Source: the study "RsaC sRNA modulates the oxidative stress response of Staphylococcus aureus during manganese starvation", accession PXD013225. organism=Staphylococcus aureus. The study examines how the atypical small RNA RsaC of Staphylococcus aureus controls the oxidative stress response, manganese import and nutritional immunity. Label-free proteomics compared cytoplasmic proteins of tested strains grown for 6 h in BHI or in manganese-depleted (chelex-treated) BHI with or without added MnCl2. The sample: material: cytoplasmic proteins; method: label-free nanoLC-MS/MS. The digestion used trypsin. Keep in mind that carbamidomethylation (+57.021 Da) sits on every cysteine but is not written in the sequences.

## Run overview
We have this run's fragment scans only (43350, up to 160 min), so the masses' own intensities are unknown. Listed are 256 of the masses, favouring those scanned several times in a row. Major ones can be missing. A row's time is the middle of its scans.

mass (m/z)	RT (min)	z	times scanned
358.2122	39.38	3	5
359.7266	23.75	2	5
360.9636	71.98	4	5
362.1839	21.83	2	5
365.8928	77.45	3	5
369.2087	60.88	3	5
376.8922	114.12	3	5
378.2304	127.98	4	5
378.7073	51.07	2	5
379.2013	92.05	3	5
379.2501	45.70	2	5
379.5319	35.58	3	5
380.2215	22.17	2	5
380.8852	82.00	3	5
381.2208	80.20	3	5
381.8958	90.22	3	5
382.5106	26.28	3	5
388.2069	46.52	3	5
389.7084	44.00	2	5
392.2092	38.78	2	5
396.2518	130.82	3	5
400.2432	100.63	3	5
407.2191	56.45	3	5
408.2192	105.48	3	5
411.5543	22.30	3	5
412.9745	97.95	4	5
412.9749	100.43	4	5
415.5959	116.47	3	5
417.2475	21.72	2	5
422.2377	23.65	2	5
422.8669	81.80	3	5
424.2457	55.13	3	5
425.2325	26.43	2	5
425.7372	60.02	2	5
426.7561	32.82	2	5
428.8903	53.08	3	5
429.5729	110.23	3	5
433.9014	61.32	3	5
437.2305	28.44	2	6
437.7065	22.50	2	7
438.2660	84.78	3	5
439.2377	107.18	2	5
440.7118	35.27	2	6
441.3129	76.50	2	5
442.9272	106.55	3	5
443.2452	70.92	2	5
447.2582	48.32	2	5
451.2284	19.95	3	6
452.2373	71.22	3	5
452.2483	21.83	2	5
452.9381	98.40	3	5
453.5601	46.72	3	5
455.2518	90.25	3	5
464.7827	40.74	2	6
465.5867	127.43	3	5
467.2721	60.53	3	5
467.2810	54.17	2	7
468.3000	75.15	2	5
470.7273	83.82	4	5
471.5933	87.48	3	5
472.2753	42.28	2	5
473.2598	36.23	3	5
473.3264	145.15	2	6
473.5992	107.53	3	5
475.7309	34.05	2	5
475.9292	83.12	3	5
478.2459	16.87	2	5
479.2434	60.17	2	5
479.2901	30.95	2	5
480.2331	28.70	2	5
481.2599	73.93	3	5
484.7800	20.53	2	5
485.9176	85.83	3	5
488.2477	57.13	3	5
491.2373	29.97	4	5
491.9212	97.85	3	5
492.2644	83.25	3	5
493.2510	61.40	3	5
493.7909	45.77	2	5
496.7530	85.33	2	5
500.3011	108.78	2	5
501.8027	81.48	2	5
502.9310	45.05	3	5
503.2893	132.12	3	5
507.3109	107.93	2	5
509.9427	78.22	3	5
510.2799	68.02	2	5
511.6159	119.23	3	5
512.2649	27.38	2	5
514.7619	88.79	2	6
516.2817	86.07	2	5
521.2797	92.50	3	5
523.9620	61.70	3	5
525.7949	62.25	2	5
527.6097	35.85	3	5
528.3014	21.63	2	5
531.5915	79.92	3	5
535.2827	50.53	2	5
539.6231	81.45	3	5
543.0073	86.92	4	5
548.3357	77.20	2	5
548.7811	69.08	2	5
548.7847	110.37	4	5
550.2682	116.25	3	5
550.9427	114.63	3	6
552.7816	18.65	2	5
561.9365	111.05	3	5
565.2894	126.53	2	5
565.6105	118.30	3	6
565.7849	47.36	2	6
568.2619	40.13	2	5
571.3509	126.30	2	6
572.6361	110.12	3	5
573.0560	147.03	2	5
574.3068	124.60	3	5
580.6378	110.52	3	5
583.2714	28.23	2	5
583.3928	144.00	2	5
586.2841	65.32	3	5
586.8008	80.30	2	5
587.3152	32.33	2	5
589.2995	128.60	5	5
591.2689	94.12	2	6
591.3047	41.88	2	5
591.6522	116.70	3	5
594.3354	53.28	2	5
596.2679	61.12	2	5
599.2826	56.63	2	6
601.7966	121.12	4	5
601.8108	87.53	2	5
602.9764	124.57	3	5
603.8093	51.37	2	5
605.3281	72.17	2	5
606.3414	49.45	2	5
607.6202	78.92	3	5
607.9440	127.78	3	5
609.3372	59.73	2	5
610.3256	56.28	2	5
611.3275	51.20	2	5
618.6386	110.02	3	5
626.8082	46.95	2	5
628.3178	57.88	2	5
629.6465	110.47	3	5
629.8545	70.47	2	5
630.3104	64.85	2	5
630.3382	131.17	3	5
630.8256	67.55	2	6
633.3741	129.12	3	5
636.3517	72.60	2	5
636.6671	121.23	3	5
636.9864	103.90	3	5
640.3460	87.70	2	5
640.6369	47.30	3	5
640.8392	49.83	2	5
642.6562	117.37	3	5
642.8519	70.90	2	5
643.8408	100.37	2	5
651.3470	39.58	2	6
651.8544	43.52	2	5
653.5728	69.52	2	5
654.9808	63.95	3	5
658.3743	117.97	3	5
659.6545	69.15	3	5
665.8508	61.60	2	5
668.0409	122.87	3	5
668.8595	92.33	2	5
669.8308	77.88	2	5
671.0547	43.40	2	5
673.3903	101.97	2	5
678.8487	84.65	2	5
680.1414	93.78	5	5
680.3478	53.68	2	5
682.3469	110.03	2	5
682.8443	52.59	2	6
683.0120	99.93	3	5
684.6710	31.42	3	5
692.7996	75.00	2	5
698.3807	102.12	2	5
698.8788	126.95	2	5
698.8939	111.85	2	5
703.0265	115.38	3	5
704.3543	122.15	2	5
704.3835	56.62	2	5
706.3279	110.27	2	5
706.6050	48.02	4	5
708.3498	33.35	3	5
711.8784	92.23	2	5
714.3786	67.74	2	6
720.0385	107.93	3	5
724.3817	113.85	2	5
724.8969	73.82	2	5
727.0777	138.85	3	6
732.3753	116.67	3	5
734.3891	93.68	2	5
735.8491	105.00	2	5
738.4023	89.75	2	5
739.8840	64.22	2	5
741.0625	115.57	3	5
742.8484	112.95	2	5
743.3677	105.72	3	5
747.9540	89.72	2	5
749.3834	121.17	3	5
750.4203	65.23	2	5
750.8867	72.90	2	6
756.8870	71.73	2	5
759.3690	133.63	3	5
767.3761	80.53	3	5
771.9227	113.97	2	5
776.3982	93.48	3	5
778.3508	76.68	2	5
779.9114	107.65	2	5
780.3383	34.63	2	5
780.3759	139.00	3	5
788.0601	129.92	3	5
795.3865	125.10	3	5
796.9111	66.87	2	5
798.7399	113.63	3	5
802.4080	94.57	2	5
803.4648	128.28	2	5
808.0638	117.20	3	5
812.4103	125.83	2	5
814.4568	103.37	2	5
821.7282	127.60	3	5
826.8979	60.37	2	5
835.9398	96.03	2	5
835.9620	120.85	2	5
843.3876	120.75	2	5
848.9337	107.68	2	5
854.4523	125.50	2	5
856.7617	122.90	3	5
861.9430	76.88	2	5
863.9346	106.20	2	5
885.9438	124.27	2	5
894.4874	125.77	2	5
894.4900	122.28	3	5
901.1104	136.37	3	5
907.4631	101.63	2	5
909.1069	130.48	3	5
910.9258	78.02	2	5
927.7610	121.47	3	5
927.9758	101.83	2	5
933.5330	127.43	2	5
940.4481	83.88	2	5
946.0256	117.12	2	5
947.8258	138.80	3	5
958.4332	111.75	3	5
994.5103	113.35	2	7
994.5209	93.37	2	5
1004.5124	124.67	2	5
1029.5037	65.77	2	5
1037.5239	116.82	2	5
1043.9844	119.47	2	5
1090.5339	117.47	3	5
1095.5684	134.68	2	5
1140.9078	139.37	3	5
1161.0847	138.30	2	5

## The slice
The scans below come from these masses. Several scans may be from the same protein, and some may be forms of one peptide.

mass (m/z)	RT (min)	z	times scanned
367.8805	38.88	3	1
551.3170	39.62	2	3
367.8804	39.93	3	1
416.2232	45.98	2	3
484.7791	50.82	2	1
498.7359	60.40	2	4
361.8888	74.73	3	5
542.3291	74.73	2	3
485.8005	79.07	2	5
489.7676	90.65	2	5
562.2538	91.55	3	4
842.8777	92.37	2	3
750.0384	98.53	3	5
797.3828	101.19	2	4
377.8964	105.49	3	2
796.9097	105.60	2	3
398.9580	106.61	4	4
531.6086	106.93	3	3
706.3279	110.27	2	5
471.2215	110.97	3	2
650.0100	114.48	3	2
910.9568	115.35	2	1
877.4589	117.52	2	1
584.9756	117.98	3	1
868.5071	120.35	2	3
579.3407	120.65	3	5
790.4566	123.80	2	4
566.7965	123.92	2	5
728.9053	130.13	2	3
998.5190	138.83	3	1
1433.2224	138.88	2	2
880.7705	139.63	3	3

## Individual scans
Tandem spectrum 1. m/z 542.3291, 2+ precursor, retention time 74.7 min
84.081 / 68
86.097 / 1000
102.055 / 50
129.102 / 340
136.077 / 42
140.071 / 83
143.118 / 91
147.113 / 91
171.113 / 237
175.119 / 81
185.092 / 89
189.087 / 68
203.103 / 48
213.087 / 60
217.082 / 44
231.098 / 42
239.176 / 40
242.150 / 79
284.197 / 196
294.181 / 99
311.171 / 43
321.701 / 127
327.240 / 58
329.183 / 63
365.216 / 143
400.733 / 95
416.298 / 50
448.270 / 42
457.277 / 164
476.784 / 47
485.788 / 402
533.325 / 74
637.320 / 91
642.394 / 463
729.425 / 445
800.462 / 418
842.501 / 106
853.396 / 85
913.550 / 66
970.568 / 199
Peak labels:
m/z 175.119: y1 +R
m/z 416.298: y3 +KI
m/z 642.394: y5 +PE
m/z 321.701: y5²⁺
m/z 729.425: y6 +S
m/z 365.216: y6²⁺
m/z 800.462: y7 +A
m/z 400.733: y7²⁺
m/z 913.550: y8 +L
m/z 457.277: y8²⁺
m/z 970.568: y9 +G
m/z 485.788: y9²⁺
m/z 171.113: b2 +IG
m/z 284.197: b3 +L
m/z 448.270: y8-H2O²⁺
m/z 476.784: y9-H2O²⁺
m/z 143.118: a2
m/z 533.325: precursor-H2O²⁺
m/z 185.092: int(SP)
m/z 242.150: int(GLA)
m/z 329.183: int(GLAS)
m/z 84.081: K-NH3 immonium
m/z 86.097: L/I immonium
m/z 102.055: E immonium
Sequence: IGLASPEKIR [0.99]

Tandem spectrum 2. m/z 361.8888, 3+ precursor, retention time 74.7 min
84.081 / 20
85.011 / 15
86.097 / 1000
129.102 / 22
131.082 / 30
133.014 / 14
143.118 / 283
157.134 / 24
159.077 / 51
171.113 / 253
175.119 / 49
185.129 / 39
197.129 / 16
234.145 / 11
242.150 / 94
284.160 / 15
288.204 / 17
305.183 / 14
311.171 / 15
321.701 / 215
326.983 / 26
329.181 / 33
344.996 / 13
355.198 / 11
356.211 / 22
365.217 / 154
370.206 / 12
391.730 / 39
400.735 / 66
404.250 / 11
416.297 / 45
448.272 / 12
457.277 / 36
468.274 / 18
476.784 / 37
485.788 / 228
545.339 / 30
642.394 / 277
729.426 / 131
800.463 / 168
Same neutral mass as scan 1, in a different charge state and at about the same time. The peaks in common include scan 1's y5, y5²⁺, y6, y6²⁺, y7, y7²⁺, y8²⁺ and y9²⁺.
Peak labels:
m/z 175.119: y1 +R
m/z 288.204: y2 +I
m/z 416.297: y3 +K
m/z 545.339: y4 +E
m/z 642.394: y5 +P
m/z 321.701: y5²⁺
m/z 729.426: y6 +S
m/z 365.217: y6²⁺
m/z 800.463: y7 +A
m/z 400.735: y7²⁺
m/z 457.277: y8²⁺ +L
m/z 485.788: y9²⁺ +G
m/z 171.113: b2 +IG
m/z 391.730: y7-H2O²⁺
m/z 448.272: y8-H2O²⁺
m/z 476.784: y9-H2O²⁺
m/z 143.118: a2
m/z 356.211: precursor-NH3³⁺
m/z 131.082: int(AS-CO)
m/z 157.134: int(LA-CO)
m/z 159.077: int(AS)
m/z 185.129: int(LA)
m/z 242.150: int(GLA)
m/z 329.181: int(GLAS)
m/z 355.198: int(PEK)
m/z 84.081: K-NH3 immonium
m/z 86.097: L/I immonium
Sequence: IGLASPEKIR [0.99]

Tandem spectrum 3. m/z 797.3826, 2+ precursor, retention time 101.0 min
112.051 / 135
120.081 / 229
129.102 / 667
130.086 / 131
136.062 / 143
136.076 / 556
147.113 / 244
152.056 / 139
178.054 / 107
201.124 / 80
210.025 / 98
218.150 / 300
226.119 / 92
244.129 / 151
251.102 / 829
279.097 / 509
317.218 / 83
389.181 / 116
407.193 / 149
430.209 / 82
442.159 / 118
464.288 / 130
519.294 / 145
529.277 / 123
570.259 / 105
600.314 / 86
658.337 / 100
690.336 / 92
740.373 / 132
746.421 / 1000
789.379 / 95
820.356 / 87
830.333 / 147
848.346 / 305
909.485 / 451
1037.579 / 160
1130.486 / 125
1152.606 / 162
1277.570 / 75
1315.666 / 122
Peak labels:
m/z 147.113: y1 +K
m/z 218.150: y2 +A
m/z 317.218: y3 +V
m/z 464.288: y4 +F
m/z 746.421: y7 +PGQ
m/z 909.485: y8 +Y
m/z 1037.579: y9 +K
m/z 519.294: y9²⁺
m/z 1152.606: y10 +D
m/z 1315.666: y11 +Y
m/z 658.337: y11²⁺
m/z 279.097: b2 +DY
m/z 442.159: b3 +Y
m/z 848.346: b6 +DKY
m/z 1130.486: b9 +PGQ
m/z 129.102: y1-H2O
m/z 130.086: y1-NH3
m/z 201.124: y2-NH3
m/z 830.333: b6-H2O
m/z 251.102: a2
m/z 820.356: a6
m/z 244.129: int(DK)
m/z 407.193: int(YDK)
m/z 430.209: int(PGQF)
m/z 529.277: int(PGQFV)
m/z 570.259: int(YYDK)
m/z 600.314: int(PGQFVA)
m/z 120.081: F immonium
m/z 136.076: Y immonium
Sequence: DYYDKYPGQFVAK [0.99]

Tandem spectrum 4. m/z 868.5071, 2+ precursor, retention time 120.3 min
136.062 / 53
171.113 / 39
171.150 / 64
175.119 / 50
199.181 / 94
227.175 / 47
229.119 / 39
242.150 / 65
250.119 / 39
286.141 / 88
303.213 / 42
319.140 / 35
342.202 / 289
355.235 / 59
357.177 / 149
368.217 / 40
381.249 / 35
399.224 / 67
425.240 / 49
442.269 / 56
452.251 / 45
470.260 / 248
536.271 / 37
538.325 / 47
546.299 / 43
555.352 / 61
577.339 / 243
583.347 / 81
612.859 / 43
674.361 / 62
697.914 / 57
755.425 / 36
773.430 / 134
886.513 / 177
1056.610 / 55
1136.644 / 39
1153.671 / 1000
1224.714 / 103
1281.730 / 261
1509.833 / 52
Peak labels:
m/z 175.119: y1 +R
m/z 303.213: y2 +K
m/z 546.299: y4 +NE
m/z 674.361: y5 +Q
m/z 773.430: y6 +V
m/z 886.513: y7 +I
m/z 1056.610: y9 +GI
m/z 1153.671: y10 +P
m/z 577.339: y10²⁺
m/z 1224.714: y11 +A
m/z 612.859: y11²⁺
m/z 1281.730: y12 +G
m/z 697.914: y13²⁺ +L
m/z 1509.833: y14 +D
m/z 755.425: y14²⁺
m/z 227.175: b2 +LL
m/z 342.202: b3 +D
m/z 583.347: b6 +LGA
m/z 1136.644: y10-NH3
m/z 199.181: a2
m/z 555.352: a6
m/z 171.113: int(LG)
m/z 229.119: int(LD)
m/z 242.150: int(LGA)
m/z 286.141: int(DLG)
m/z 357.177: int(DLGA)
m/z 381.249: int(PGII)
m/z 399.224: int(LDLG)
Sequence: LLDLGAPGIIVQNEKR [0.99]

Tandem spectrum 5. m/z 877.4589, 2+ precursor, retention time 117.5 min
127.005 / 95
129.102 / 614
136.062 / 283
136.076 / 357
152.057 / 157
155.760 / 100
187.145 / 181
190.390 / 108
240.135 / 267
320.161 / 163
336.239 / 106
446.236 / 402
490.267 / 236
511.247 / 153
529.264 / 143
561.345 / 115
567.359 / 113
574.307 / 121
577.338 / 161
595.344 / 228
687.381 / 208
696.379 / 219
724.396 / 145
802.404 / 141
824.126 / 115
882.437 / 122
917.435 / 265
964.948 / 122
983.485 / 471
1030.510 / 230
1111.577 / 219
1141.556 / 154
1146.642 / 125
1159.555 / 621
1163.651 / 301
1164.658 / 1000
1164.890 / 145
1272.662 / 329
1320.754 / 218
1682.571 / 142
Peak labels:
m/z 696.379: y6
m/z 882.437: y8 +AD
m/z 983.485: y9 +T
m/z 1111.577: y10 +K
m/z 529.264: b6
m/z 136.076: Y immonium
Sequence: GLADTALKTADSGYLTR as its M+1 isotope [0.85]

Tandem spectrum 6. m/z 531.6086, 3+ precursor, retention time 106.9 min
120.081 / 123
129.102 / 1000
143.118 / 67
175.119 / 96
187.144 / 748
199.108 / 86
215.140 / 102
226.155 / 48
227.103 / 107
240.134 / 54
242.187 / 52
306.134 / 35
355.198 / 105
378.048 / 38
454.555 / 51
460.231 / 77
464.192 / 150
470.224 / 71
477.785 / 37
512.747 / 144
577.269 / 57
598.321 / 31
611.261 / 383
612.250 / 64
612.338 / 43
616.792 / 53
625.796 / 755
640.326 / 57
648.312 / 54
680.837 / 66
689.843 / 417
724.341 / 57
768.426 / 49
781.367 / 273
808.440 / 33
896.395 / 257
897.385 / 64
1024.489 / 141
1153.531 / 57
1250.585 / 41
Peak labels:
m/z 175.119: y1 +R
m/z 464.192: y3 +CE
m/z 611.261: y4 +F
m/z 306.134: y4²⁺
m/z 724.341: y5 +L
m/z 781.367: y6 +G
m/z 896.395: y7 +D
m/z 1024.489: y8 +K
m/z 512.747: y8²⁺
m/z 1153.531: y9 +E
m/z 577.269: y9²⁺
m/z 1250.585: y10 +P
m/z 625.796: y10²⁺
m/z 689.843: y11²⁺ +K
m/z 460.231: y11³⁺
m/z 215.140: b2 +TL
m/z 616.792: y10-H2O²⁺
m/z 680.837: y11-H2O²⁺
m/z 187.144: a2
m/z 199.108: int(PE-CO)
m/z 226.155: int(KP)
m/z 227.103: int(PE)
m/z 242.187: int(LK)
m/z 355.198: int(KPE)
m/z 470.224: int(PEKD)
m/z 640.326: int(PEKDGL)
m/z 120.081: F immonium
Sequence: TLKPEKDGLFCER [0.99]

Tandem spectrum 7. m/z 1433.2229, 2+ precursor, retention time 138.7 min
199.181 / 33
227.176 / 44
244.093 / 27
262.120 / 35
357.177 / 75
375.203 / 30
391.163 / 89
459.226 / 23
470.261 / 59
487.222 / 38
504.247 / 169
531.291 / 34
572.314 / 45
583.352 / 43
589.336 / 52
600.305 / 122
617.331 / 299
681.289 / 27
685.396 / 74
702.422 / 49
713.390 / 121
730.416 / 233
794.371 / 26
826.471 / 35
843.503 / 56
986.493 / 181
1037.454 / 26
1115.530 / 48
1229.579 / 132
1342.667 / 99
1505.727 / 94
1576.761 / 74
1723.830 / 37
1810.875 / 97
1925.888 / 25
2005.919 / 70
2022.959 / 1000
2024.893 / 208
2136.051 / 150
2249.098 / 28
Peak labels:
m/z 531.291: y4
m/z 986.493: y8
m/z 1115.530: y9 +E
m/z 1229.579: y10 +N
m/z 1342.667: y11 +I
m/z 1505.727: y12 +Y
m/z 1576.761: y13 +A
m/z 1723.830: y14 +F
m/z 1810.875: y15 +S
m/z 1925.888: y16 +D
m/z 2022.959: y17 +P
m/z 2136.051: y18 +I
m/z 2249.098: y19 +I
m/z 227.176: b2 +II
m/z 617.331: b5 +FNE
m/z 730.416: b6 +I
m/z 843.503: b7 +I
m/z 2005.919: y17-NH3
m/z 600.305: b5-NH3
m/z 713.390: b6-NH3
m/z 826.471: b7-NH3
m/z 199.181: a2
m/z 589.336: a5
m/z 702.422: a6
m/z 244.093: int(NE)
m/z 262.120: int(FN)
m/z 357.177: int(NEI)
m/z 375.203: int(IFN)
m/z 391.163: int(FNE)
m/z 470.261: int(NEII)
m/z 504.247: int(IFNE)
m/z 681.289: int(PDSFAY)
Sequence: IIFNEIIPDSFAYINEPTQENLER [0.99]

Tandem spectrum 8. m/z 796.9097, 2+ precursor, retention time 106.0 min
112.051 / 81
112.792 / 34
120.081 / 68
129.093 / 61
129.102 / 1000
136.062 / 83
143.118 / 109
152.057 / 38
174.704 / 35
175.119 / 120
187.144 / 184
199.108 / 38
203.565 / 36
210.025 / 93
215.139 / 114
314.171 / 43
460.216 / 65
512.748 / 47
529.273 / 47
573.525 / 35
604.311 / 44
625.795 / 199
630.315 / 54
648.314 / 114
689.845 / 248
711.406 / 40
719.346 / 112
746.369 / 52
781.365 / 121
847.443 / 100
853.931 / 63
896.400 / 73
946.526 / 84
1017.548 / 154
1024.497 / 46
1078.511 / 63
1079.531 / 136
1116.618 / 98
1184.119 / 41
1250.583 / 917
The same neutral mass as scan 6, at another charge. Shared peaks include scan 6's y1, y6, y7, y8, y8²⁺, y10, y10²⁺ and y11²⁺.
Peak labels:
m/z 175.119: y1 +R
m/z 781.365: y6
m/z 896.400: y7 +D
m/z 1024.497: y8 +K
m/z 512.748: y8²⁺
m/z 1250.583: y10 +PE
m/z 625.795: y10²⁺
m/z 689.845: y11²⁺ +K
m/z 215.139: b2 +TL
m/z 187.144: a2
m/z 120.081: F immonium
Sequence: TLKPEKDGLFCER [0.99]

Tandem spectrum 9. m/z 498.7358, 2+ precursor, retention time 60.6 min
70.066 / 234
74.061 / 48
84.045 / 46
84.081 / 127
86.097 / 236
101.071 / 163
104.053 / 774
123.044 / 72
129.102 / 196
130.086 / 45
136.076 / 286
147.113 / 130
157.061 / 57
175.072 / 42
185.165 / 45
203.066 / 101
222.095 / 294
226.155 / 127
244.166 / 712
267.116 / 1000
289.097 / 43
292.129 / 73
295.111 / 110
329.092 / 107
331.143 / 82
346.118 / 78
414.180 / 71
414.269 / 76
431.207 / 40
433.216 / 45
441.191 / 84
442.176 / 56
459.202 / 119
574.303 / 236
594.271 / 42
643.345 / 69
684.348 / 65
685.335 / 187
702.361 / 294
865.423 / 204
Peak labels:
m/z 147.113: y1 +K
m/z 244.166: y2 +P
m/z 414.269: y4 +GL
m/z 574.303: y5 +C
m/z 702.361: y6 +Q
m/z 865.423: y7 +Y
m/z 433.216: y7²⁺
m/z 295.111: b2 +MY
m/z 129.102: y1-H2O
m/z 130.086: y1-NH3
m/z 226.155: y2-H2O
m/z 685.335: y6-NH3
m/z 267.116: a2
m/z 289.097: int(QC)
m/z 292.129: int(YQ)
m/z 331.143: int(CGL)
m/z 346.118: int(QCG)
m/z 459.202: int(QCGL)
m/z 70.066: P immonium
m/z 84.045: Q-NH3 immonium
m/z 84.081: K-NH3 immonium
m/z 86.097: L/I immonium
m/z 101.071: Q immonium
m/z 104.053: M immonium
m/z 136.076: Y immonium
Sequence: MYQCGLPK [0.99]

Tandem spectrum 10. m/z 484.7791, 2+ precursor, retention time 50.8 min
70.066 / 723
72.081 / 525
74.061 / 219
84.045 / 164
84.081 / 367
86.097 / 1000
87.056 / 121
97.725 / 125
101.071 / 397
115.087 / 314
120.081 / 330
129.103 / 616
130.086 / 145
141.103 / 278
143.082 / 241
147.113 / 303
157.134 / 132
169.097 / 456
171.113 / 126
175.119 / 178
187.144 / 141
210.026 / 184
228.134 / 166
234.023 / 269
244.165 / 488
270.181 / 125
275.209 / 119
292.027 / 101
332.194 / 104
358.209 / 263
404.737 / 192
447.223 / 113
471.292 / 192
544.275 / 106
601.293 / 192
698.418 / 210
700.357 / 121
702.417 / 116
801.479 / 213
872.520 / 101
Peak labels:
m/z 147.113: y1 +K
m/z 244.165: y2 +P
m/z 358.209: y3 +N
m/z 471.292: y4 +L
m/z 698.418: y6 +NI
m/z 143.082: b2 +AA
m/z 129.103: y1-H2O
m/z 130.086: y1-NH3
m/z 115.087: a2
m/z 70.066: P immonium
m/z 84.045: Q-NH3 immonium
m/z 84.081: K-NH3 immonium
m/z 86.097: L/I immonium
m/z 87.056: N immonium
m/z 101.071: Q immonium
Sequence: AAQNILNPK [0.99]

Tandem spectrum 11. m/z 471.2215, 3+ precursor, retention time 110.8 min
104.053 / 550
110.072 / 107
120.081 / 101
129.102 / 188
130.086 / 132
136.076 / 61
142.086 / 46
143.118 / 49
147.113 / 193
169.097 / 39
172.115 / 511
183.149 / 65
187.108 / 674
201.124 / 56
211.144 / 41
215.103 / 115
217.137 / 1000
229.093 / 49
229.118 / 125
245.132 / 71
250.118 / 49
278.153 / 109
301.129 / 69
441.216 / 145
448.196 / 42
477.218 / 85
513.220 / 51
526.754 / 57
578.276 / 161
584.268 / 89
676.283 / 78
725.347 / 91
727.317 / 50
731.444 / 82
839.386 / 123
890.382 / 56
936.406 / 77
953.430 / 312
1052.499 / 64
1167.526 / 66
Peak labels:
m/z 147.113: y1 +K
m/z 278.153: y2 +M
m/z 441.216: y3 +Y
m/z 578.276: y4 +H
m/z 725.347: y5 +F
m/z 839.386: y6 +N
m/z 953.430: y7 +N
m/z 477.218: y7²⁺
m/z 1052.499: y8 +V
m/z 526.754: y8²⁺
m/z 1167.526: y9 +D
m/z 584.268: y9²⁺
m/z 245.132: b2 +MI
m/z 129.102: y1-H2O
m/z 130.086: y1-NH3
m/z 936.406: y7-NH3
m/z 217.137: a2
m/z 187.108: int(DV-CO)
m/z 201.124: int(ID-CO)
m/z 215.103: int(DV)
m/z 229.093: int(NN)
m/z 229.118: int(ID)
m/z 301.129: int(HY)
m/z 448.196: int(FHY)
m/z 513.220: int(NNFH)
m/z 104.053: M immonium
m/z 110.072: H immonium
m/z 120.081: F immonium
m/z 136.076: Y immonium
Sequence: MIDVNNFHYMK [0.99]

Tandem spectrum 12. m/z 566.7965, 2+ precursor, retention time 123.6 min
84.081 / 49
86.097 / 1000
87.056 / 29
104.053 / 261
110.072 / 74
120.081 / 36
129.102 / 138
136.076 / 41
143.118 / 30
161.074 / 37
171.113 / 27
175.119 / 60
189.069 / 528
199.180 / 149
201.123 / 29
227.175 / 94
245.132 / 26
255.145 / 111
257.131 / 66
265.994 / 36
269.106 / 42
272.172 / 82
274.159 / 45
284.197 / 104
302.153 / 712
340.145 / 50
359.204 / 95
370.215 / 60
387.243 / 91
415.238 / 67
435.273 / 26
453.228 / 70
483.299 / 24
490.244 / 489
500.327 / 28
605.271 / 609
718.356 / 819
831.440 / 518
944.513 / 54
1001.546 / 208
Peak labels:
m/z 175.119: y1 +R
m/z 272.172: y2 +P
m/z 359.204: y3 +S
m/z 490.244: y4 +M
m/z 605.271: y5 +D
m/z 718.356: y6 +L
m/z 831.440: y7 +L
m/z 1001.546: y9 +GL
m/z 189.069: b2 +MG
m/z 302.153: b3 +L
m/z 415.238: b4 +L
m/z 255.145: y2-NH3
m/z 161.074: a2
m/z 274.159: a3
m/z 387.243: a4
m/z 143.118: int(GL-CO)
m/z 171.113: int(GL)
m/z 199.180: int(LL-CO)
m/z 227.175: int(LL)
m/z 284.197: int(GLL)
m/z 86.097: L/I immonium
m/z 104.053: M immonium
Sequence: MGLLLDMSPR [0.99]

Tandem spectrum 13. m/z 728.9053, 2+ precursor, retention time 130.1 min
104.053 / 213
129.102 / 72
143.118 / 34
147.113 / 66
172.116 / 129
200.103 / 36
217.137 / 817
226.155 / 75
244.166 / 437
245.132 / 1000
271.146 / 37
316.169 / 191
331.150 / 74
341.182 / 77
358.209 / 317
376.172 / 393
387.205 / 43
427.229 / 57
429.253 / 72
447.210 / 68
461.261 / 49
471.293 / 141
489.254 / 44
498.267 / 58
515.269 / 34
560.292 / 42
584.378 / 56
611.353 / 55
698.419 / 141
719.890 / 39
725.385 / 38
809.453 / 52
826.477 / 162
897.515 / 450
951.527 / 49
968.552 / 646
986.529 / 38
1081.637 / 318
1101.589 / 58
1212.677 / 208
Against scan 10, the neutral mass is about 488.25 Da heavier. Shared peaks include that scan's y1, y2, y3, y4 and y6.
Peak labels:
m/z 147.113: y1 +K
m/z 244.166: y2 +P
m/z 358.209: y3 +N
m/z 471.293: y4 +L
m/z 584.378: y5 +I
m/z 698.419: y6 +N
m/z 826.477: y7 +Q
m/z 897.515: y8 +A
m/z 968.552: y9 +A
m/z 1081.637: y10 +L
m/z 1212.677: y11 +M
m/z 245.132: b2 +ML
m/z 376.172: b3 +M
m/z 489.254: b4 +L
m/z 560.292: b5 +A
m/z 129.102: y1-H2O
m/z 226.155: y2-H2O
m/z 341.182: y3-NH3
m/z 809.453: y7-NH3
m/z 951.527: y9-NH3
m/z 217.137: a2
m/z 461.261: a4
m/z 200.103: int(AQ)
m/z 316.169: int(MLA)
m/z 387.205: int(MLAA)
m/z 427.229: int(AQNI)
m/z 429.253: int(LMLA)
m/z 104.053: M immonium
Sequence: MLMLAAQNILNPK [0.99]

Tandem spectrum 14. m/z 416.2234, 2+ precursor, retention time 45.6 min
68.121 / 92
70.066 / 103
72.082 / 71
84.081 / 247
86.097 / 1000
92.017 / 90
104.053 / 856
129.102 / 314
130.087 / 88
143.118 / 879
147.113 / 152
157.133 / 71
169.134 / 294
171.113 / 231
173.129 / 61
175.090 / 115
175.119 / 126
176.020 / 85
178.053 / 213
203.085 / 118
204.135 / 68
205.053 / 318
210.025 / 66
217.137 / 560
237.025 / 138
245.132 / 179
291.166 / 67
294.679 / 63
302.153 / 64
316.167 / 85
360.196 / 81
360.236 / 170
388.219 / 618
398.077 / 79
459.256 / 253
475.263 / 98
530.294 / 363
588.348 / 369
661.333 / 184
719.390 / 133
Peak labels:
m/z 147.113: y1 +K
m/z 204.135: y2 +G
m/z 291.166: y3 +S
m/z 388.219: y4 +P
m/z 459.256: y5 +A
m/z 530.294: y6 +A
m/z 661.333: y7 +M
m/z 171.113: b2 +GL
m/z 302.153: b3 +M
m/z 129.102: y1-H2O
m/z 130.087: y1-NH3
m/z 143.118: a2
m/z 175.090: int(MA-CO)
m/z 203.085: int(MA)
m/z 316.167: int(LMA)
m/z 70.066: P immonium
m/z 84.081: K-NH3 immonium
m/z 86.097: L/I immonium
m/z 104.053: M immonium
Sequence: GLMAAPSGK [0.99]
Looks chimeric with: IMLDGKR, charge 2, m/z 416.74; its peaks: y1 175.119, b2 245.132, y3 360.236, y4 475.263, y5 588.348, y6 719.390

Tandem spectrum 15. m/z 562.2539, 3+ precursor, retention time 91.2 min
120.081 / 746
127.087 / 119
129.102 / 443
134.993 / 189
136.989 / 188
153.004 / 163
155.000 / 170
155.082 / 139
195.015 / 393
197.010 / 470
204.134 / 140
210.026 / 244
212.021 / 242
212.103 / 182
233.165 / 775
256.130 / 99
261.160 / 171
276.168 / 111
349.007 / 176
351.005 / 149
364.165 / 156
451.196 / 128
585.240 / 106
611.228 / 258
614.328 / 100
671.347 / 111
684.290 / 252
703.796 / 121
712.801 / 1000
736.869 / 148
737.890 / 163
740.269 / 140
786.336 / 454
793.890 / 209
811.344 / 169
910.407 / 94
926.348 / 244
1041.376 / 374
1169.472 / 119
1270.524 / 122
Peak labels:
m/z 204.134: y2 +GK
m/z 364.165: y3 +C
m/z 451.196: y4 +S
m/z 611.228: y5 +C
m/z 740.269: y6 +E
m/z 926.348: y7 +W
m/z 1041.376: y8 +D
m/z 1169.472: y9 +K
m/z 585.240: y9²⁺
m/z 1270.524: y10 +T
m/z 684.290: y11²⁺ +P
m/z 712.801: y12²⁺ +G
m/z 786.336: y13²⁺ +F
m/z 261.160: b2 +IF
m/z 129.102: y1-H2O
m/z 703.796: y12-H2O²⁺
m/z 233.165: a2
m/z 127.087: int(GP-CO)
m/z 155.082: int(GP)
m/z 256.130: int(GPT)
m/z 120.081: F immonium
Sequence: IFGPTKDWECSCGK [0.99]

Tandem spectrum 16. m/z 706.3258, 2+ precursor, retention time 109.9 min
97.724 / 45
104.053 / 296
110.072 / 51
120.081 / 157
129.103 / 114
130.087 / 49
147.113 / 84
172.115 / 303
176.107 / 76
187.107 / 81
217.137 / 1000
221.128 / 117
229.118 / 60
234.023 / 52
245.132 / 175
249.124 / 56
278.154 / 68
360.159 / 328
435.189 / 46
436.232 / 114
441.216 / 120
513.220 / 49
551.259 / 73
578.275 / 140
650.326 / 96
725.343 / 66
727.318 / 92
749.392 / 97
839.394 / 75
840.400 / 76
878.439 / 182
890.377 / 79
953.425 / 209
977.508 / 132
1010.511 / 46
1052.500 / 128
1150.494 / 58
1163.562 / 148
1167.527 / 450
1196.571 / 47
Same neutral mass as scan 11, in a different charge state. Recurring here: scan 11's y2, y3, y4, y5, y6, y7, y8 and y9.
Peak labels:
m/z 147.113: y1 +K
m/z 278.154: y2 +M
m/z 441.216: y3 +Y
m/z 578.275: y4 +H
m/z 725.343: y5 +F
m/z 839.394: y6 +N
m/z 953.425: y7 +N
m/z 1052.500: y8 +V
m/z 1167.527: y9 +D
m/z 245.132: b2 +MI
m/z 360.159: b3 +D
m/z 129.103: y1-H2O
m/z 130.087: y1-NH3
m/z 1150.494: y9-NH3
m/z 217.137: a2
m/z 229.118: int(ID)
m/z 513.220: int(NNFH)
m/z 104.053: M immonium
m/z 110.072: H immonium
m/z 120.081: F immonium
m/z 840.400: y6 isotope
Sequence: MIDVNNFHYMK [0.99]

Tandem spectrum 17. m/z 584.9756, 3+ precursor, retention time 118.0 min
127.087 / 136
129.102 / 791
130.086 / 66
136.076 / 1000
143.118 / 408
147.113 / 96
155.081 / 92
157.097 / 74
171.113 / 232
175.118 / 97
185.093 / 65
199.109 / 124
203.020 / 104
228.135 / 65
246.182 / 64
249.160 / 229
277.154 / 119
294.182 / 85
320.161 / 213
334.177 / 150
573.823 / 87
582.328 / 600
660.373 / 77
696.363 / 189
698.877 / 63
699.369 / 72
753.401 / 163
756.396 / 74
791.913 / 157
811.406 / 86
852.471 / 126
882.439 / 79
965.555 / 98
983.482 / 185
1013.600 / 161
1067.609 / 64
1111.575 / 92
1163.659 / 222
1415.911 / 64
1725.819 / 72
Peak labels:
m/z 175.118: y1 +R
m/z 696.363: y6
m/z 811.406: y7 +D
m/z 882.439: y8 +A
m/z 983.482: y9 +T
m/z 1111.575: y10 +K
m/z 698.877: y13²⁺ +TAL
m/z 756.396: y14²⁺ +D
m/z 791.913: y15²⁺ +A
m/z 171.113: b2 +GL
m/z 753.401: b8-NH3
m/z 143.118: a2
m/z 249.160: int(YL-CO)
m/z 277.154: int(YL)
m/z 334.177: int(GYL)
m/z 136.076: Y immonium
Sequence: GLADTALKTADSGYLTR [0.99]
Looks chimeric with: GVYLGVPTLVNQHGAVK, charge 3, m/z 584.67; its peaks: y1 147.113, b2 157.097, y2 246.182, b3 320.161, y8 852.471, y9 965.555, y11 1163.659

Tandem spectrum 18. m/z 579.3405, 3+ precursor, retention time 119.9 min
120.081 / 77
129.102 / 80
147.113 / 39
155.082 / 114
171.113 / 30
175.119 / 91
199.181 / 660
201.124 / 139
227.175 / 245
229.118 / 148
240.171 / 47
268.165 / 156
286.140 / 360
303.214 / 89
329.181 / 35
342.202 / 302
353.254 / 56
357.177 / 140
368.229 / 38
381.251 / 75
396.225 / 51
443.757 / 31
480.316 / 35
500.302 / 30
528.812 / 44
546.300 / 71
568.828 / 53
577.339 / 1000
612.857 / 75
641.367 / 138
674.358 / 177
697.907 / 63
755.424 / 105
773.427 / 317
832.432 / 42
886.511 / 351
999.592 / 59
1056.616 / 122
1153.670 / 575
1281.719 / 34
Same neutral mass as scan 4, in a different charge state and at about the same time. Shared peaks include that scan's y7, y9, y10, y10²⁺, y11²⁺, y12, y13²⁺ and y14²⁺.
Peak labels:
m/z 175.119: y1 +R
m/z 303.214: y2 +K
m/z 546.300: y4 +NE
m/z 674.358: y5 +Q
m/z 773.427: y6 +V
m/z 886.511: y7 +I
m/z 443.757: y7²⁺
m/z 999.592: y8 +I
m/z 500.302: y8²⁺
m/z 1056.616: y9 +G
m/z 528.812: y9²⁺
m/z 1153.670: y10 +P
m/z 577.339: y10²⁺
m/z 612.857: y11²⁺ +A
m/z 1281.719: y12 +G
m/z 641.367: y12²⁺
m/z 697.907: y13²⁺ +L
m/z 755.424: y14²⁺ +D
m/z 227.175: b2 +LL
m/z 342.202: b3 +D
m/z 568.828: y10-NH3²⁺
m/z 199.181: a2
m/z 155.082: int(PG)
m/z 171.113: int(LG)
m/z 201.124: int(LD-CO)
m/z 229.118: int(LD)
m/z 268.165: int(PGI)
m/z 286.140: int(DLG)
m/z 357.177: int(DLGA)
m/z 381.251: int(PGII)
m/z 480.316: int(PGIIV)
Sequence: LLDLGAPGIIVQNEKR [0.99]

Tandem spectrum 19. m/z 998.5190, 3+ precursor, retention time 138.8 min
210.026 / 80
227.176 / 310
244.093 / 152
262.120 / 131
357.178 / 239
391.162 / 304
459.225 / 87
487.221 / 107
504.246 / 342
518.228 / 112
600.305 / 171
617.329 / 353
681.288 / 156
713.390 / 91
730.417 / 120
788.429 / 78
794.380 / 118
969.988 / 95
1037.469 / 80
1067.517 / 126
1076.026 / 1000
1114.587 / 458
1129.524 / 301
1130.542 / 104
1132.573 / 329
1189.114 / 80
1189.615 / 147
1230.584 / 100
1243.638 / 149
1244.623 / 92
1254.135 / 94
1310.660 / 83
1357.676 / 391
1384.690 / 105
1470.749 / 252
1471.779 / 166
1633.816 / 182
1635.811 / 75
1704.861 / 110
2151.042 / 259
Against scan 7, the neutral mass is about 128.10 Da heavier. Shared peaks include scan 7's b2, b5 and b6. Shifted by that mass: scan 7's y8 to 1114.587 (y9 here), y9 to 1243.638 (y10 here), y10 to 1357.676 (y11 here), y11 to 1470.749 (y12 here), y12 to 1633.816 (y13 here).
Peak labels:
m/z 788.429: y6
m/z 1114.587: y9 +PTQ
m/z 1243.638: y10 +E
m/z 1357.676: y11 +N
m/z 1470.749: y12 +I
m/z 1633.816: y13 +Y
m/z 1704.861: y14 +A
m/z 969.988: y16²⁺ +SF
m/z 2151.042: y18 +PD
m/z 1076.026: y18²⁺
m/z 1132.573: y19²⁺ +I
m/z 1189.114: y20²⁺ +I
m/z 1310.660: y22²⁺ +NE
m/z 227.176: b2 +II
m/z 617.329: b5 +FNE
m/z 730.417: b6 +I
m/z 1067.517: y18-NH3²⁺
m/z 1244.623: y21-H2O²⁺
m/z 600.305: b5-NH3
m/z 713.390: b6-NH3
m/z 244.093: int(NE)
m/z 262.120: int(FN)
m/z 357.178: int(NEI)
m/z 391.162: int(FNE)
m/z 504.246: int(IFNE)
m/z 518.228: int(PDSFA)
m/z 681.288: int(PDSFAY)
m/z 1189.615: y20²⁺ isotope
Sequence: IIFNEIIPDSFAYINEPTQENLERK [0.90]

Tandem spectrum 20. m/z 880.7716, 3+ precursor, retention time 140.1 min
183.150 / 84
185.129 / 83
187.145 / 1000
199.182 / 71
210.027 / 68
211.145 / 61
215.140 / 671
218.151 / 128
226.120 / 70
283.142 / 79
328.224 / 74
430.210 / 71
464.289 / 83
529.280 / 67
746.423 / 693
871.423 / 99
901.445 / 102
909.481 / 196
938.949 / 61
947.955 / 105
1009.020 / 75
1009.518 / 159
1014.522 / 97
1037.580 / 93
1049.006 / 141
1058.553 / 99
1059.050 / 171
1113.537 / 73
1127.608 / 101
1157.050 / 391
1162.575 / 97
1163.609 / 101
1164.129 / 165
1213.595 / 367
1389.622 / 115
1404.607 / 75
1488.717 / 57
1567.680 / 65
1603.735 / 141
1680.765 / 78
Relative to scan 3, the neutral mass is about 1046.54 Da heavier. The peaks in common include scan 3's y2, y4, y7, y8 and y9. Moved by the same mass: scan 3's b3 to 1488.717 (b12 here).
Peak labels:
m/z 218.151: y2 +AK
m/z 464.289: y4 +FV
m/z 746.423: y7 +PGQ
m/z 909.481: y8 +Y
m/z 1037.580: y9 +K
m/z 1049.006: y17²⁺
m/z 1113.537: y18²⁺ +E
m/z 1157.050: y19²⁺ +S
m/z 1213.595: y20²⁺ +L
m/z 215.140: b2 +TL
m/z 328.224: b3 +L
m/z 1162.575: b10
m/z 1488.717: b12 +YY
m/z 1603.735: b13 +D
m/z 947.955: b15²⁺ +KY
m/z 938.949: b15-H2O²⁺
m/z 187.145: a2
m/z 283.142: int(PGQ)
m/z 430.210: int(PGQF)
m/z 529.280: int(PGQFV)
Sequence: TLLSEAEFRDYYDKYPGQFVAK [0.99]

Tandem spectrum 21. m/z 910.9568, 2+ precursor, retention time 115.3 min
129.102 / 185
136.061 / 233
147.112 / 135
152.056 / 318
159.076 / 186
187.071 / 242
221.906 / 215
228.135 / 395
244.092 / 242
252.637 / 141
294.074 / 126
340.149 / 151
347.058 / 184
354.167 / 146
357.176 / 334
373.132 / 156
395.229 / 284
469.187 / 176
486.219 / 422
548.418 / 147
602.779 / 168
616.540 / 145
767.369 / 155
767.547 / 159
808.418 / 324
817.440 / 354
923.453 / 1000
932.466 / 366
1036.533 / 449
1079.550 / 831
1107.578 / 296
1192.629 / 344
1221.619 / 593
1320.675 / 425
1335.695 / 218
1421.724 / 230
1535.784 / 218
Peak labels:
m/z 147.112: y1 +K
m/z 932.466: y8
m/z 1079.550: y9 +F
m/z 1192.629: y10 +I
m/z 1320.675: y12 +GA
m/z 1421.724: y13 +T
m/z 1535.784: y14 +N
m/z 187.071: b2 +DA
m/z 129.102: y1-H2O
m/z 159.076: a2
Sequence: DAVNTGAIFNDTNEVLK [0.98]

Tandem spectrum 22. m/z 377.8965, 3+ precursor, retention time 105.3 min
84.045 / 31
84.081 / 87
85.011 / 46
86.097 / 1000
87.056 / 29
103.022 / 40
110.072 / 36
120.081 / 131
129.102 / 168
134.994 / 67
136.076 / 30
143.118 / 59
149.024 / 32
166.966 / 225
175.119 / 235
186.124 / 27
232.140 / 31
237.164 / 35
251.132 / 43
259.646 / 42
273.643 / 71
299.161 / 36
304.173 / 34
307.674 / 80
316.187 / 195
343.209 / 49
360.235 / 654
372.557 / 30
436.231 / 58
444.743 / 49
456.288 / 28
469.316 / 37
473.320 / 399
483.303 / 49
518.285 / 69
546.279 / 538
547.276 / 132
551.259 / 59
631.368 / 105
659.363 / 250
Peak labels:
m/z 175.119: y1 +R
m/z 360.235: y3 +GK
m/z 473.320: y4 +L
m/z 237.164: y4²⁺
m/z 546.279: b4
m/z 273.643: b4²⁺
m/z 659.363: b5 +L
m/z 343.209: y3-NH3
m/z 456.288: y4-NH3
m/z 518.285: a4
m/z 631.368: a5
m/z 186.124: int(GK)
m/z 84.045: Q-NH3 immonium
m/z 84.081: K-NH3 immonium
m/z 86.097: L/I immonium
m/z 87.056: N immonium
m/z 120.081: F immonium
Sequence: FRQNLLGKR [0.99]

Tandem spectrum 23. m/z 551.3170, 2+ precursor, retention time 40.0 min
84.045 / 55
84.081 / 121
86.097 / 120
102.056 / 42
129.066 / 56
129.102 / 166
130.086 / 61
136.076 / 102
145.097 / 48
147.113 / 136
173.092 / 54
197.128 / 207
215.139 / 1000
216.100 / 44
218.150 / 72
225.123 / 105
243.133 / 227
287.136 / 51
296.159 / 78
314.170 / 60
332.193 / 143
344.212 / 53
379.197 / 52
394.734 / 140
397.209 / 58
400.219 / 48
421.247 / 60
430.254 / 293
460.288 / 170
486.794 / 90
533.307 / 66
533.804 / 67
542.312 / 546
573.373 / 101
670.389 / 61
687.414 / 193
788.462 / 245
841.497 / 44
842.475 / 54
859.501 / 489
Peak labels:
m/z 147.113: y1 +K
m/z 218.150: y2 +A
m/z 332.193: y3 +N
m/z 460.288: y4 +K
m/z 573.373: y5 +I
m/z 687.414: y6 +N
m/z 344.212: y6²⁺
m/z 788.462: y7 +T
m/z 394.734: y7²⁺
m/z 859.501: y8 +A
m/z 430.254: y8²⁺
m/z 486.794: y9²⁺ +I
m/z 243.133: b2 +EI
m/z 314.170: b3 +A
m/z 129.102: y1-H2O
m/z 130.086: y1-NH3
m/z 670.389: y6-NH3
m/z 842.475: y8-NH3
m/z 421.247: y8-H2O²⁺
m/z 225.123: b2-H2O
m/z 296.159: b3-H2O
m/z 397.209: b4-H2O
m/z 102.056: a1
m/z 215.139: a2
m/z 542.312: precursor-H2O²⁺
m/z 145.097: int(AT-CO)
m/z 173.092: int(AT)
m/z 216.100: int(TN)
m/z 287.136: int(ATN)
m/z 400.219: int(IATN)
m/z 84.045: E-H2O immonium
m/z 84.081: K-NH3 immonium
m/z 86.097: L/I immonium
Sequence: EIATNIKNAK [0.99]

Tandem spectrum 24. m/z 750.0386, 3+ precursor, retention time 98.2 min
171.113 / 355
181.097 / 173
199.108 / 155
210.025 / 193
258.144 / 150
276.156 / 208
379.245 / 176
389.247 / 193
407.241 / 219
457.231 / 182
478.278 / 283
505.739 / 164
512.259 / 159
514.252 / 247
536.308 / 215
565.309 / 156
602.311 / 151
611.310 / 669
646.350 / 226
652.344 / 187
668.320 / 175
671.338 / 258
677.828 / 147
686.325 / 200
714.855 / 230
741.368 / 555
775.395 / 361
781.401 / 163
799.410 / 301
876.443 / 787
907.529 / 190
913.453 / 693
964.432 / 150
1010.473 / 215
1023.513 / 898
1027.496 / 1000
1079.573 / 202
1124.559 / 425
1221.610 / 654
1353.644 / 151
Peak labels:
m/z 389.247: y3 +NKK
m/z 646.350: y5 +EQ
m/z 775.395: y6 +E
m/z 876.443: y7 +T
m/z 1023.513: y8 +F
m/z 512.259: y8²⁺
m/z 1221.610: y10 +PT
m/z 611.310: y10²⁺
m/z 171.113: b2 +IG
m/z 407.241: b4 +VH
m/z 478.278: b5 +A
m/z 565.309: b6 +S
m/z 652.344: b7 +S
m/z 799.410: b8 +F
m/z 913.453: b9 +N
m/z 457.231: b9²⁺
m/z 1027.496: b10 +N
m/z 514.252: b10²⁺
m/z 1124.559: b11 +P
m/z 781.401: b8-H2O
m/z 1010.473: b10-NH3
m/z 505.739: b10-NH3²⁺
m/z 677.828: b13-H2O²⁺
m/z 379.245: a4
m/z 181.097: int(PT-H2O)
m/z 199.108: int(PT)
Sequence: IGVHASSFNNPTFTEEQNKK [0.99]

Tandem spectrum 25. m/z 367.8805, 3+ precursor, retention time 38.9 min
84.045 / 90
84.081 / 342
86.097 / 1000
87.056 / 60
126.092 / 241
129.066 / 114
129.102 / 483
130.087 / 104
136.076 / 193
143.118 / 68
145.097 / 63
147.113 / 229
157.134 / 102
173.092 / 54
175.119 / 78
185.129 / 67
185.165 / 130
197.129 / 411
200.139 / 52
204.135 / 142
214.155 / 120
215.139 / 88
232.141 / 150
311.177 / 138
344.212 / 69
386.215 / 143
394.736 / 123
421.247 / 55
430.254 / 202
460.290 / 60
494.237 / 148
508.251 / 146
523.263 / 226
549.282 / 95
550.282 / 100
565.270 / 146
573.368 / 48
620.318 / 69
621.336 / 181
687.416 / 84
The same neutral mass as scan 23, at another charge. The peaks in common include that scan's y1, y4, y5, y6, y6²⁺, y7²⁺ and y8²⁺.
Peak labels:
m/z 147.113: y1 +K
m/z 460.290: y4 +KNA
m/z 573.368: y5 +I
m/z 687.416: y6 +N
m/z 344.212: y6²⁺
m/z 394.736: y7²⁺ +T
m/z 430.254: y8²⁺ +A
m/z 129.102: y1-H2O
m/z 130.087: y1-NH3
m/z 200.139: y2-H2O
m/z 421.247: y8-H2O²⁺
m/z 215.139: a2
m/z 84.045: E-H2O immonium
m/z 84.081: K-NH3 immonium
m/z 86.097: L/I immonium
m/z 87.056: N immonium
Sequence: EIATNIKNAK [0.99]

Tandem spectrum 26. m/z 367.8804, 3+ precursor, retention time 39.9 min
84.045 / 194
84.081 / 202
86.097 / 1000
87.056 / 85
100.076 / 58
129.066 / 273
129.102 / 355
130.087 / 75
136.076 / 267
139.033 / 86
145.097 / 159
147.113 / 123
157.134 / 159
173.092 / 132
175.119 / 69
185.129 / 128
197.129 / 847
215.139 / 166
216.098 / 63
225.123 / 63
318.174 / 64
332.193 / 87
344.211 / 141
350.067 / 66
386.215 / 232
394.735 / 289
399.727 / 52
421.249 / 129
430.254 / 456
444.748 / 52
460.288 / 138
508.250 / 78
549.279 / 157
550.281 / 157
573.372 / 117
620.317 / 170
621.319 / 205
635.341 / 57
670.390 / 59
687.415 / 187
The same neutral mass as scan 23, in a different charge state and at about the same time. The peaks in common include that scan's y1, y3, y4, y5, y6, y6²⁺, y7²⁺ and y8²⁺.
Peak labels:
m/z 147.113: y1 +K
m/z 332.193: y3 +NA
m/z 460.288: y4 +K
m/z 573.372: y5 +I
m/z 687.415: y6 +N
m/z 344.211: y6²⁺
m/z 394.735: y7²⁺ +T
m/z 430.254: y8²⁺ +A
m/z 129.102: y1-H2O
m/z 130.087: y1-NH3
m/z 670.390: y6-NH3
m/z 421.249: y8-H2O²⁺
m/z 225.123: b2-H2O
m/z 215.139: a2
m/z 145.097: int(AT-CO)
m/z 157.134: int(IA-CO)
m/z 173.092: int(AT)
m/z 185.129: int(IA)
m/z 216.098: int(TN)
m/z 84.045: E-H2O immonium
m/z 84.081: K-NH3 immonium
m/z 86.097: L/I immonium
m/z 87.056: N immonium
Sequence: EIATNIKNAK [0.99]

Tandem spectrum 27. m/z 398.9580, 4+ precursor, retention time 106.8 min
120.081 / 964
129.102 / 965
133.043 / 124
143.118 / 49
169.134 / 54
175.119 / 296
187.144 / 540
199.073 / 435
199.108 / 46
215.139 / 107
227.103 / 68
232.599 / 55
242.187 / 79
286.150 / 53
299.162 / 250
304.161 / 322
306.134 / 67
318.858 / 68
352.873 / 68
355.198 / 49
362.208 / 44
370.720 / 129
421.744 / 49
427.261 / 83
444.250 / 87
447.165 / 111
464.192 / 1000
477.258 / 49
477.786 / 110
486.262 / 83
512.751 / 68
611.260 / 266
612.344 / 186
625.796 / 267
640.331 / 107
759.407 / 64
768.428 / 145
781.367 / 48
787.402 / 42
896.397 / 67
The same neutral mass as scan 6, in a different charge state and at about the same time. The peaks in common include that scan's y1, y3, y4, y4²⁺, y6, y7, y8²⁺ and y10²⁺.
Peak labels:
m/z 175.119: y1 +R
m/z 304.161: y2 +E
m/z 464.192: y3 +C
m/z 232.599: y3²⁺
m/z 611.260: y4 +F
m/z 306.134: y4²⁺
m/z 781.367: y6 +GL
m/z 896.397: y7 +D
m/z 512.751: y8²⁺ +K
m/z 625.796: y10²⁺ +PE
m/z 215.139: b2 +TL
m/z 286.150: y2-H2O
m/z 447.165: y3-NH3
m/z 187.144: a2
m/z 199.108: int(PE-CO)
m/z 227.103: int(PE)
m/z 242.187: int(LK)
m/z 355.198: int(KPE)
m/z 640.331: int(PEKDGL)
m/z 120.081: F immonium
m/z 133.043: C(cam) immonium
Sequence: TLKPEKDGLFCER [0.99]

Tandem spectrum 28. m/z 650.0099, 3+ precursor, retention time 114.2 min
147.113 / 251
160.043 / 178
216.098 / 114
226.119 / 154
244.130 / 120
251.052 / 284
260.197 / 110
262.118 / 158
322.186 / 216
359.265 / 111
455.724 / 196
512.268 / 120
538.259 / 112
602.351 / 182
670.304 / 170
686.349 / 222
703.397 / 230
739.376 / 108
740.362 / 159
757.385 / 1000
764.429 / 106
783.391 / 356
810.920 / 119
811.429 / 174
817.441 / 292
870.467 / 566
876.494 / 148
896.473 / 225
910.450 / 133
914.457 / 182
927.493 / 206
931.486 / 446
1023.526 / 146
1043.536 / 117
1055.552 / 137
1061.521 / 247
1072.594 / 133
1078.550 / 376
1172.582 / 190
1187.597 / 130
Peak labels:
m/z 147.113: y1 +K
m/z 260.197: y2 +L
m/z 359.265: y3 +V
m/z 602.351: y5 +NE
m/z 703.397: y6 +T
m/z 817.441: y7 +N
m/z 931.486: y8 +N
m/z 1078.550: y9 +F
m/z 244.130: b2 +KD
m/z 686.349: b7
m/z 757.385: b8 +A
m/z 870.467: b9 +I
m/z 914.457: y8-NH3
m/z 1061.521: y9-NH3
m/z 226.119: b2-H2O
m/z 739.376: b8-H2O
m/z 740.362: b8-NH3
m/z 216.098: int(NT)
m/z 262.118: int(FN)
Sequence: KDAVNTGAIFNNTNEVLK [0.99]
Looks chimeric with: IGSFLLSESGYK, charge 2, m/z 650.84; its peaks: y6 670.304, y7 783.391, y8 896.473, y9 1043.536, y11 1187.597

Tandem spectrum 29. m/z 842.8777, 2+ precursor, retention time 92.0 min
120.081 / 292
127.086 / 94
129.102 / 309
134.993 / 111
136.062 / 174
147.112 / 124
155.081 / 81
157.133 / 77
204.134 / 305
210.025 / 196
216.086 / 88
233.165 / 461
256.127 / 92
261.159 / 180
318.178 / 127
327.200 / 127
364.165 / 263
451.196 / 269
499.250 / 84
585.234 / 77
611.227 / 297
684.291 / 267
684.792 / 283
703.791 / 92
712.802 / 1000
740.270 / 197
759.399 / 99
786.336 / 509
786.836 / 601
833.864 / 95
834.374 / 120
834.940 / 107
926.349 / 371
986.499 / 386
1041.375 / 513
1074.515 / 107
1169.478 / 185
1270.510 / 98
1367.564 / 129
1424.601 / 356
Same neutral mass as scan 15, in a different charge state. The peaks in common include that scan's y7, y8, y9, y9²⁺, y10, y11²⁺, y12²⁺ and y13²⁺.
Peak labels:
m/z 147.112: y1 +K
m/z 204.134: y2 +G
m/z 364.165: y3 +C
m/z 451.196: y4 +S
m/z 611.227: y5 +C
m/z 740.270: y6 +E
m/z 926.349: y7 +W
m/z 1041.375: y8 +D
m/z 1169.478: y9 +K
m/z 585.234: y9²⁺
m/z 1270.510: y10 +T
m/z 1367.564: y11 +P
m/z 684.291: y11²⁺
m/z 1424.601: y12 +G
m/z 712.802: y12²⁺
m/z 786.336: y13²⁺ +F
m/z 261.159: b2 +IF
m/z 318.178: b3 +G
m/z 759.399: b7
m/z 1074.515: b9 +WE
m/z 129.102: y1-H2O
m/z 703.791: y12-H2O²⁺
m/z 233.165: a2
m/z 833.864: precursor-H2O²⁺
m/z 834.374: precursor-NH3²⁺
m/z 127.086: int(GP-CO)
m/z 155.081: int(GP)
m/z 256.127: int(GPT)
m/z 327.200: int(PTK)
m/z 120.081: F immonium
m/z 684.792: y11²⁺ isotope
m/z 786.836: y13²⁺ isotope
Sequence: IFGPTKDWECSCGK [0.99]

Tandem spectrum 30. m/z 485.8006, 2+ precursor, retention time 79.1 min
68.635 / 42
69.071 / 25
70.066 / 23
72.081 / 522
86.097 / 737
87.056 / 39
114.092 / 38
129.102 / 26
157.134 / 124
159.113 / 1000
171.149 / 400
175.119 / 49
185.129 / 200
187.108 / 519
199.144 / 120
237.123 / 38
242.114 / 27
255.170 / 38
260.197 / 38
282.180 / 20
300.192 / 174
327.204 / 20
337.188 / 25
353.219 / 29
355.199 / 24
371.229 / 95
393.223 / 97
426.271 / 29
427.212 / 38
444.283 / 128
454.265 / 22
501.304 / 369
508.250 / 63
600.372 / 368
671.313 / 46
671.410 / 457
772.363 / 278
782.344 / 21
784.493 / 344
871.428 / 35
Peak labels:
m/z 260.197: y2 +LK
m/z 444.283: y4 +PS
m/z 501.304: y5 +G
m/z 600.372: y6 +V
m/z 671.410: y7 +A
m/z 784.493: y8 +I
m/z 187.108: b2 +SV
m/z 300.192: b3 +I
m/z 371.229: b4 +A
m/z 129.102: y1-H2O
m/z 426.271: y4-H2O
m/z 327.204: y7-H2O²⁺
m/z 282.180: b3-H2O
m/z 353.219: b4-H2O
m/z 159.113: a2
m/z 157.134: int(IA-CO)
m/z 185.129: int(IA)
m/z 242.114: int(GPS)
m/z 355.199: int(GPSL)
m/z 70.066: P immonium
m/z 72.081: V immonium
m/z 86.097: L/I immonium
Sequence: SVIAVGPSLK [0.99]
Looks chimeric with: VVTYDFAR, charge 2, m/z 485.75; its peaks: y1 175.119, b2 199.144, y3 393.223, y4 508.250, y5 671.313, y6 772.363, y7 871.428

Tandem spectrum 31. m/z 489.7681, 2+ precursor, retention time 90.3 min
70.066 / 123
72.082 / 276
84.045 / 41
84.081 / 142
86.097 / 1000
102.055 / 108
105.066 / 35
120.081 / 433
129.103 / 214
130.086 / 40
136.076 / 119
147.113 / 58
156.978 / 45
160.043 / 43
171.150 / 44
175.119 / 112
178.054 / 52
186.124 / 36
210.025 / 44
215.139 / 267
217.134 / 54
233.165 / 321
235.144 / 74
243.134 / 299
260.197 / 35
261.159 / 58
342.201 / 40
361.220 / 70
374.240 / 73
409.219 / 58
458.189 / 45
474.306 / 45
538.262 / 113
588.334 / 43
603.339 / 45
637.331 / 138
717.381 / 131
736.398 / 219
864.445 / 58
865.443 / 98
Peak labels:
m/z 175.119: y1 +R
m/z 409.219: y3 +SF
m/z 538.262: y4 +E
m/z 637.331: y5 +V
m/z 736.398: y6 +V
m/z 865.443: y7 +E
m/z 243.134: b2 +LE
m/z 342.201: b3 +V
m/z 215.139: a2
m/z 72.082: V immonium
m/z 84.045: E-H2O immonium
m/z 86.097: L/I immonium
m/z 102.055: E immonium
m/z 120.081: F immonium
Sequence: LEVVESFR [0.99]

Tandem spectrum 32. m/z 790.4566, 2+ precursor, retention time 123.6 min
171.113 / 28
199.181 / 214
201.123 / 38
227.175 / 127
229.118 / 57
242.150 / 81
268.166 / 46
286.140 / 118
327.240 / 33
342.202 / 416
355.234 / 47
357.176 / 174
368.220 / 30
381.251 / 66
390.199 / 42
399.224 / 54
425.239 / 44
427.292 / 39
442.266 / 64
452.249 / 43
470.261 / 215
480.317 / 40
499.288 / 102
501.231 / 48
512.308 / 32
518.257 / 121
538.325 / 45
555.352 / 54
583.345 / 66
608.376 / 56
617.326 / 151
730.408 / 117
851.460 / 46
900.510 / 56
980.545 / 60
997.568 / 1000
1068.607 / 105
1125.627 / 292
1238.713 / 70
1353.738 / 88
Relative to scan 4, the neutral mass is about 156.10 Da lighter. Recurring here: that scan's b2, b3 and b6. Moved by the same mass: that scan's y4 to 390.199 (y3 here), y5 to 518.257 (y4 here), y6 to 617.326 (y5 here), y7 to 730.408 (y6 here), y9 to 900.510 (y8 here).
Peak labels:
m/z 390.199: y3 +NEK
m/z 518.257: y4 +Q
m/z 617.326: y5 +V
m/z 730.408: y6 +I
m/z 900.510: y8 +GI
m/z 997.568: y9 +P
m/z 499.288: y9²⁺
m/z 1068.607: y10 +A
m/z 1125.627: y11 +G
m/z 1238.713: y12 +L
m/z 1353.738: y13 +D
m/z 227.175: b2 +LL
m/z 342.202: b3 +D
m/z 512.308: b5 +LG
m/z 583.345: b6 +A
m/z 501.231: y4-NH3
m/z 980.545: y9-NH3
m/z 199.181: a2
m/z 555.352: a6
m/z 171.113: int(LG)
m/z 201.123: int(LD-CO)
m/z 229.118: int(LD)
m/z 242.150: int(LGA)
m/z 268.166: int(PGI)
m/z 286.140: int(DLG)
m/z 357.176: int(DLGA)
m/z 381.251: int(PGII)
m/z 399.224: int(LDLG)
m/z 480.317: int(PGIIV)
m/z 608.376: int(PGIIVQ)
Sequence: LLDLGAPGIIVQNEK [0.99]

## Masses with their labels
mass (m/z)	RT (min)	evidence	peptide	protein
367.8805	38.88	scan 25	EIATNIKNAK	rpoC
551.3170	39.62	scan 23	EIATNIKNAK	rpoC
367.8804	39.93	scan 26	EIATNIKNAK	rpoC
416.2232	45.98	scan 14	GLMAAPSGK	rpoC
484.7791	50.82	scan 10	AAQNILNPK	rpoC
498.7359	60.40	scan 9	MYQCGLPK	rpoC
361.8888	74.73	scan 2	IGLASPEKIR	rpoC
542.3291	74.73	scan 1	IGLASPEKIR	rpoC
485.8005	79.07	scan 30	SVIAVGPSLK	rpoC
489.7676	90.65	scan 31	LEVVESFR	rpoC
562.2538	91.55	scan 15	IFGPTKDWECSCGK	rpoC
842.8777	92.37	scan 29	IFGPTKDWECSCGK	rpoC
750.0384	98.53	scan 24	IGVHASSFNNPTFTEEQNKK	rpoC
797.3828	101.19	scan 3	DYYDKYPGQFVAK	rpoC
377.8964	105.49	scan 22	FRQNLLGKR	rpoC
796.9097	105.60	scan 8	TLKPEKDGLFCER	rpoC
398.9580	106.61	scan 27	TLKPEKDGLFCER	rpoC
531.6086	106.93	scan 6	TLKPEKDGLFCER	rpoC
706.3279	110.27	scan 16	MIDVNNFHYMK	rpoC
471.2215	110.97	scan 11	MIDVNNFHYMK	rpoC
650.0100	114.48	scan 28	KDAVNTGAIFNNTNEVLK	rpoC
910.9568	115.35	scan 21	DAVNTGAIFNDTNEVLK	rpoC (or a close relative)
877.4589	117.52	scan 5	GLADTALKTADSGYLTR as its M+1 isotope	rpoC
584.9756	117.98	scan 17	GLADTALKTADSGYLTR	rpoC
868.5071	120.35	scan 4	LLDLGAPGIIVQNEKR	rpoC
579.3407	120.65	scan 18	LLDLGAPGIIVQNEKR	rpoC
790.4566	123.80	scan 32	LLDLGAPGIIVQNEK	rpoC
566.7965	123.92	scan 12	MGLLLDMSPR	rpoC
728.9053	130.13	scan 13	MLMLAAQNILNPK	rpoC
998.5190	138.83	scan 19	IIFNEIIPDSFAYINEPTQENLERK	rpoC
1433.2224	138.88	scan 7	IIFNEIIPDSFAYINEPTQENLER	rpoC
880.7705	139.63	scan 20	TLLSEAEFRDYYDKYPGQFVAK	rpoC

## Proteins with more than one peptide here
- Scans 1, 2, 3, 4, 5, 6, 7, 8, 9, 10, 11, 12, 13, 14, 15, 16, 17, 18, 19, 20, 21, 22, 23, 24, 25, 26, 27, 28, 29, 30, 31 and 32: 23 peptides of DNA-directed RNA polymerase subunit beta' (rpoC, P60284). These scans cover residues 1-21, 38-64, 114-123, 148-169, 210-217, 271-286, 327-335, 342-359, 378-387, 471-483, 507-524, 537-556, 565-589, 753-761 and 790-806 of its 1207 residues. 1 of the peptides could also come from a close relative.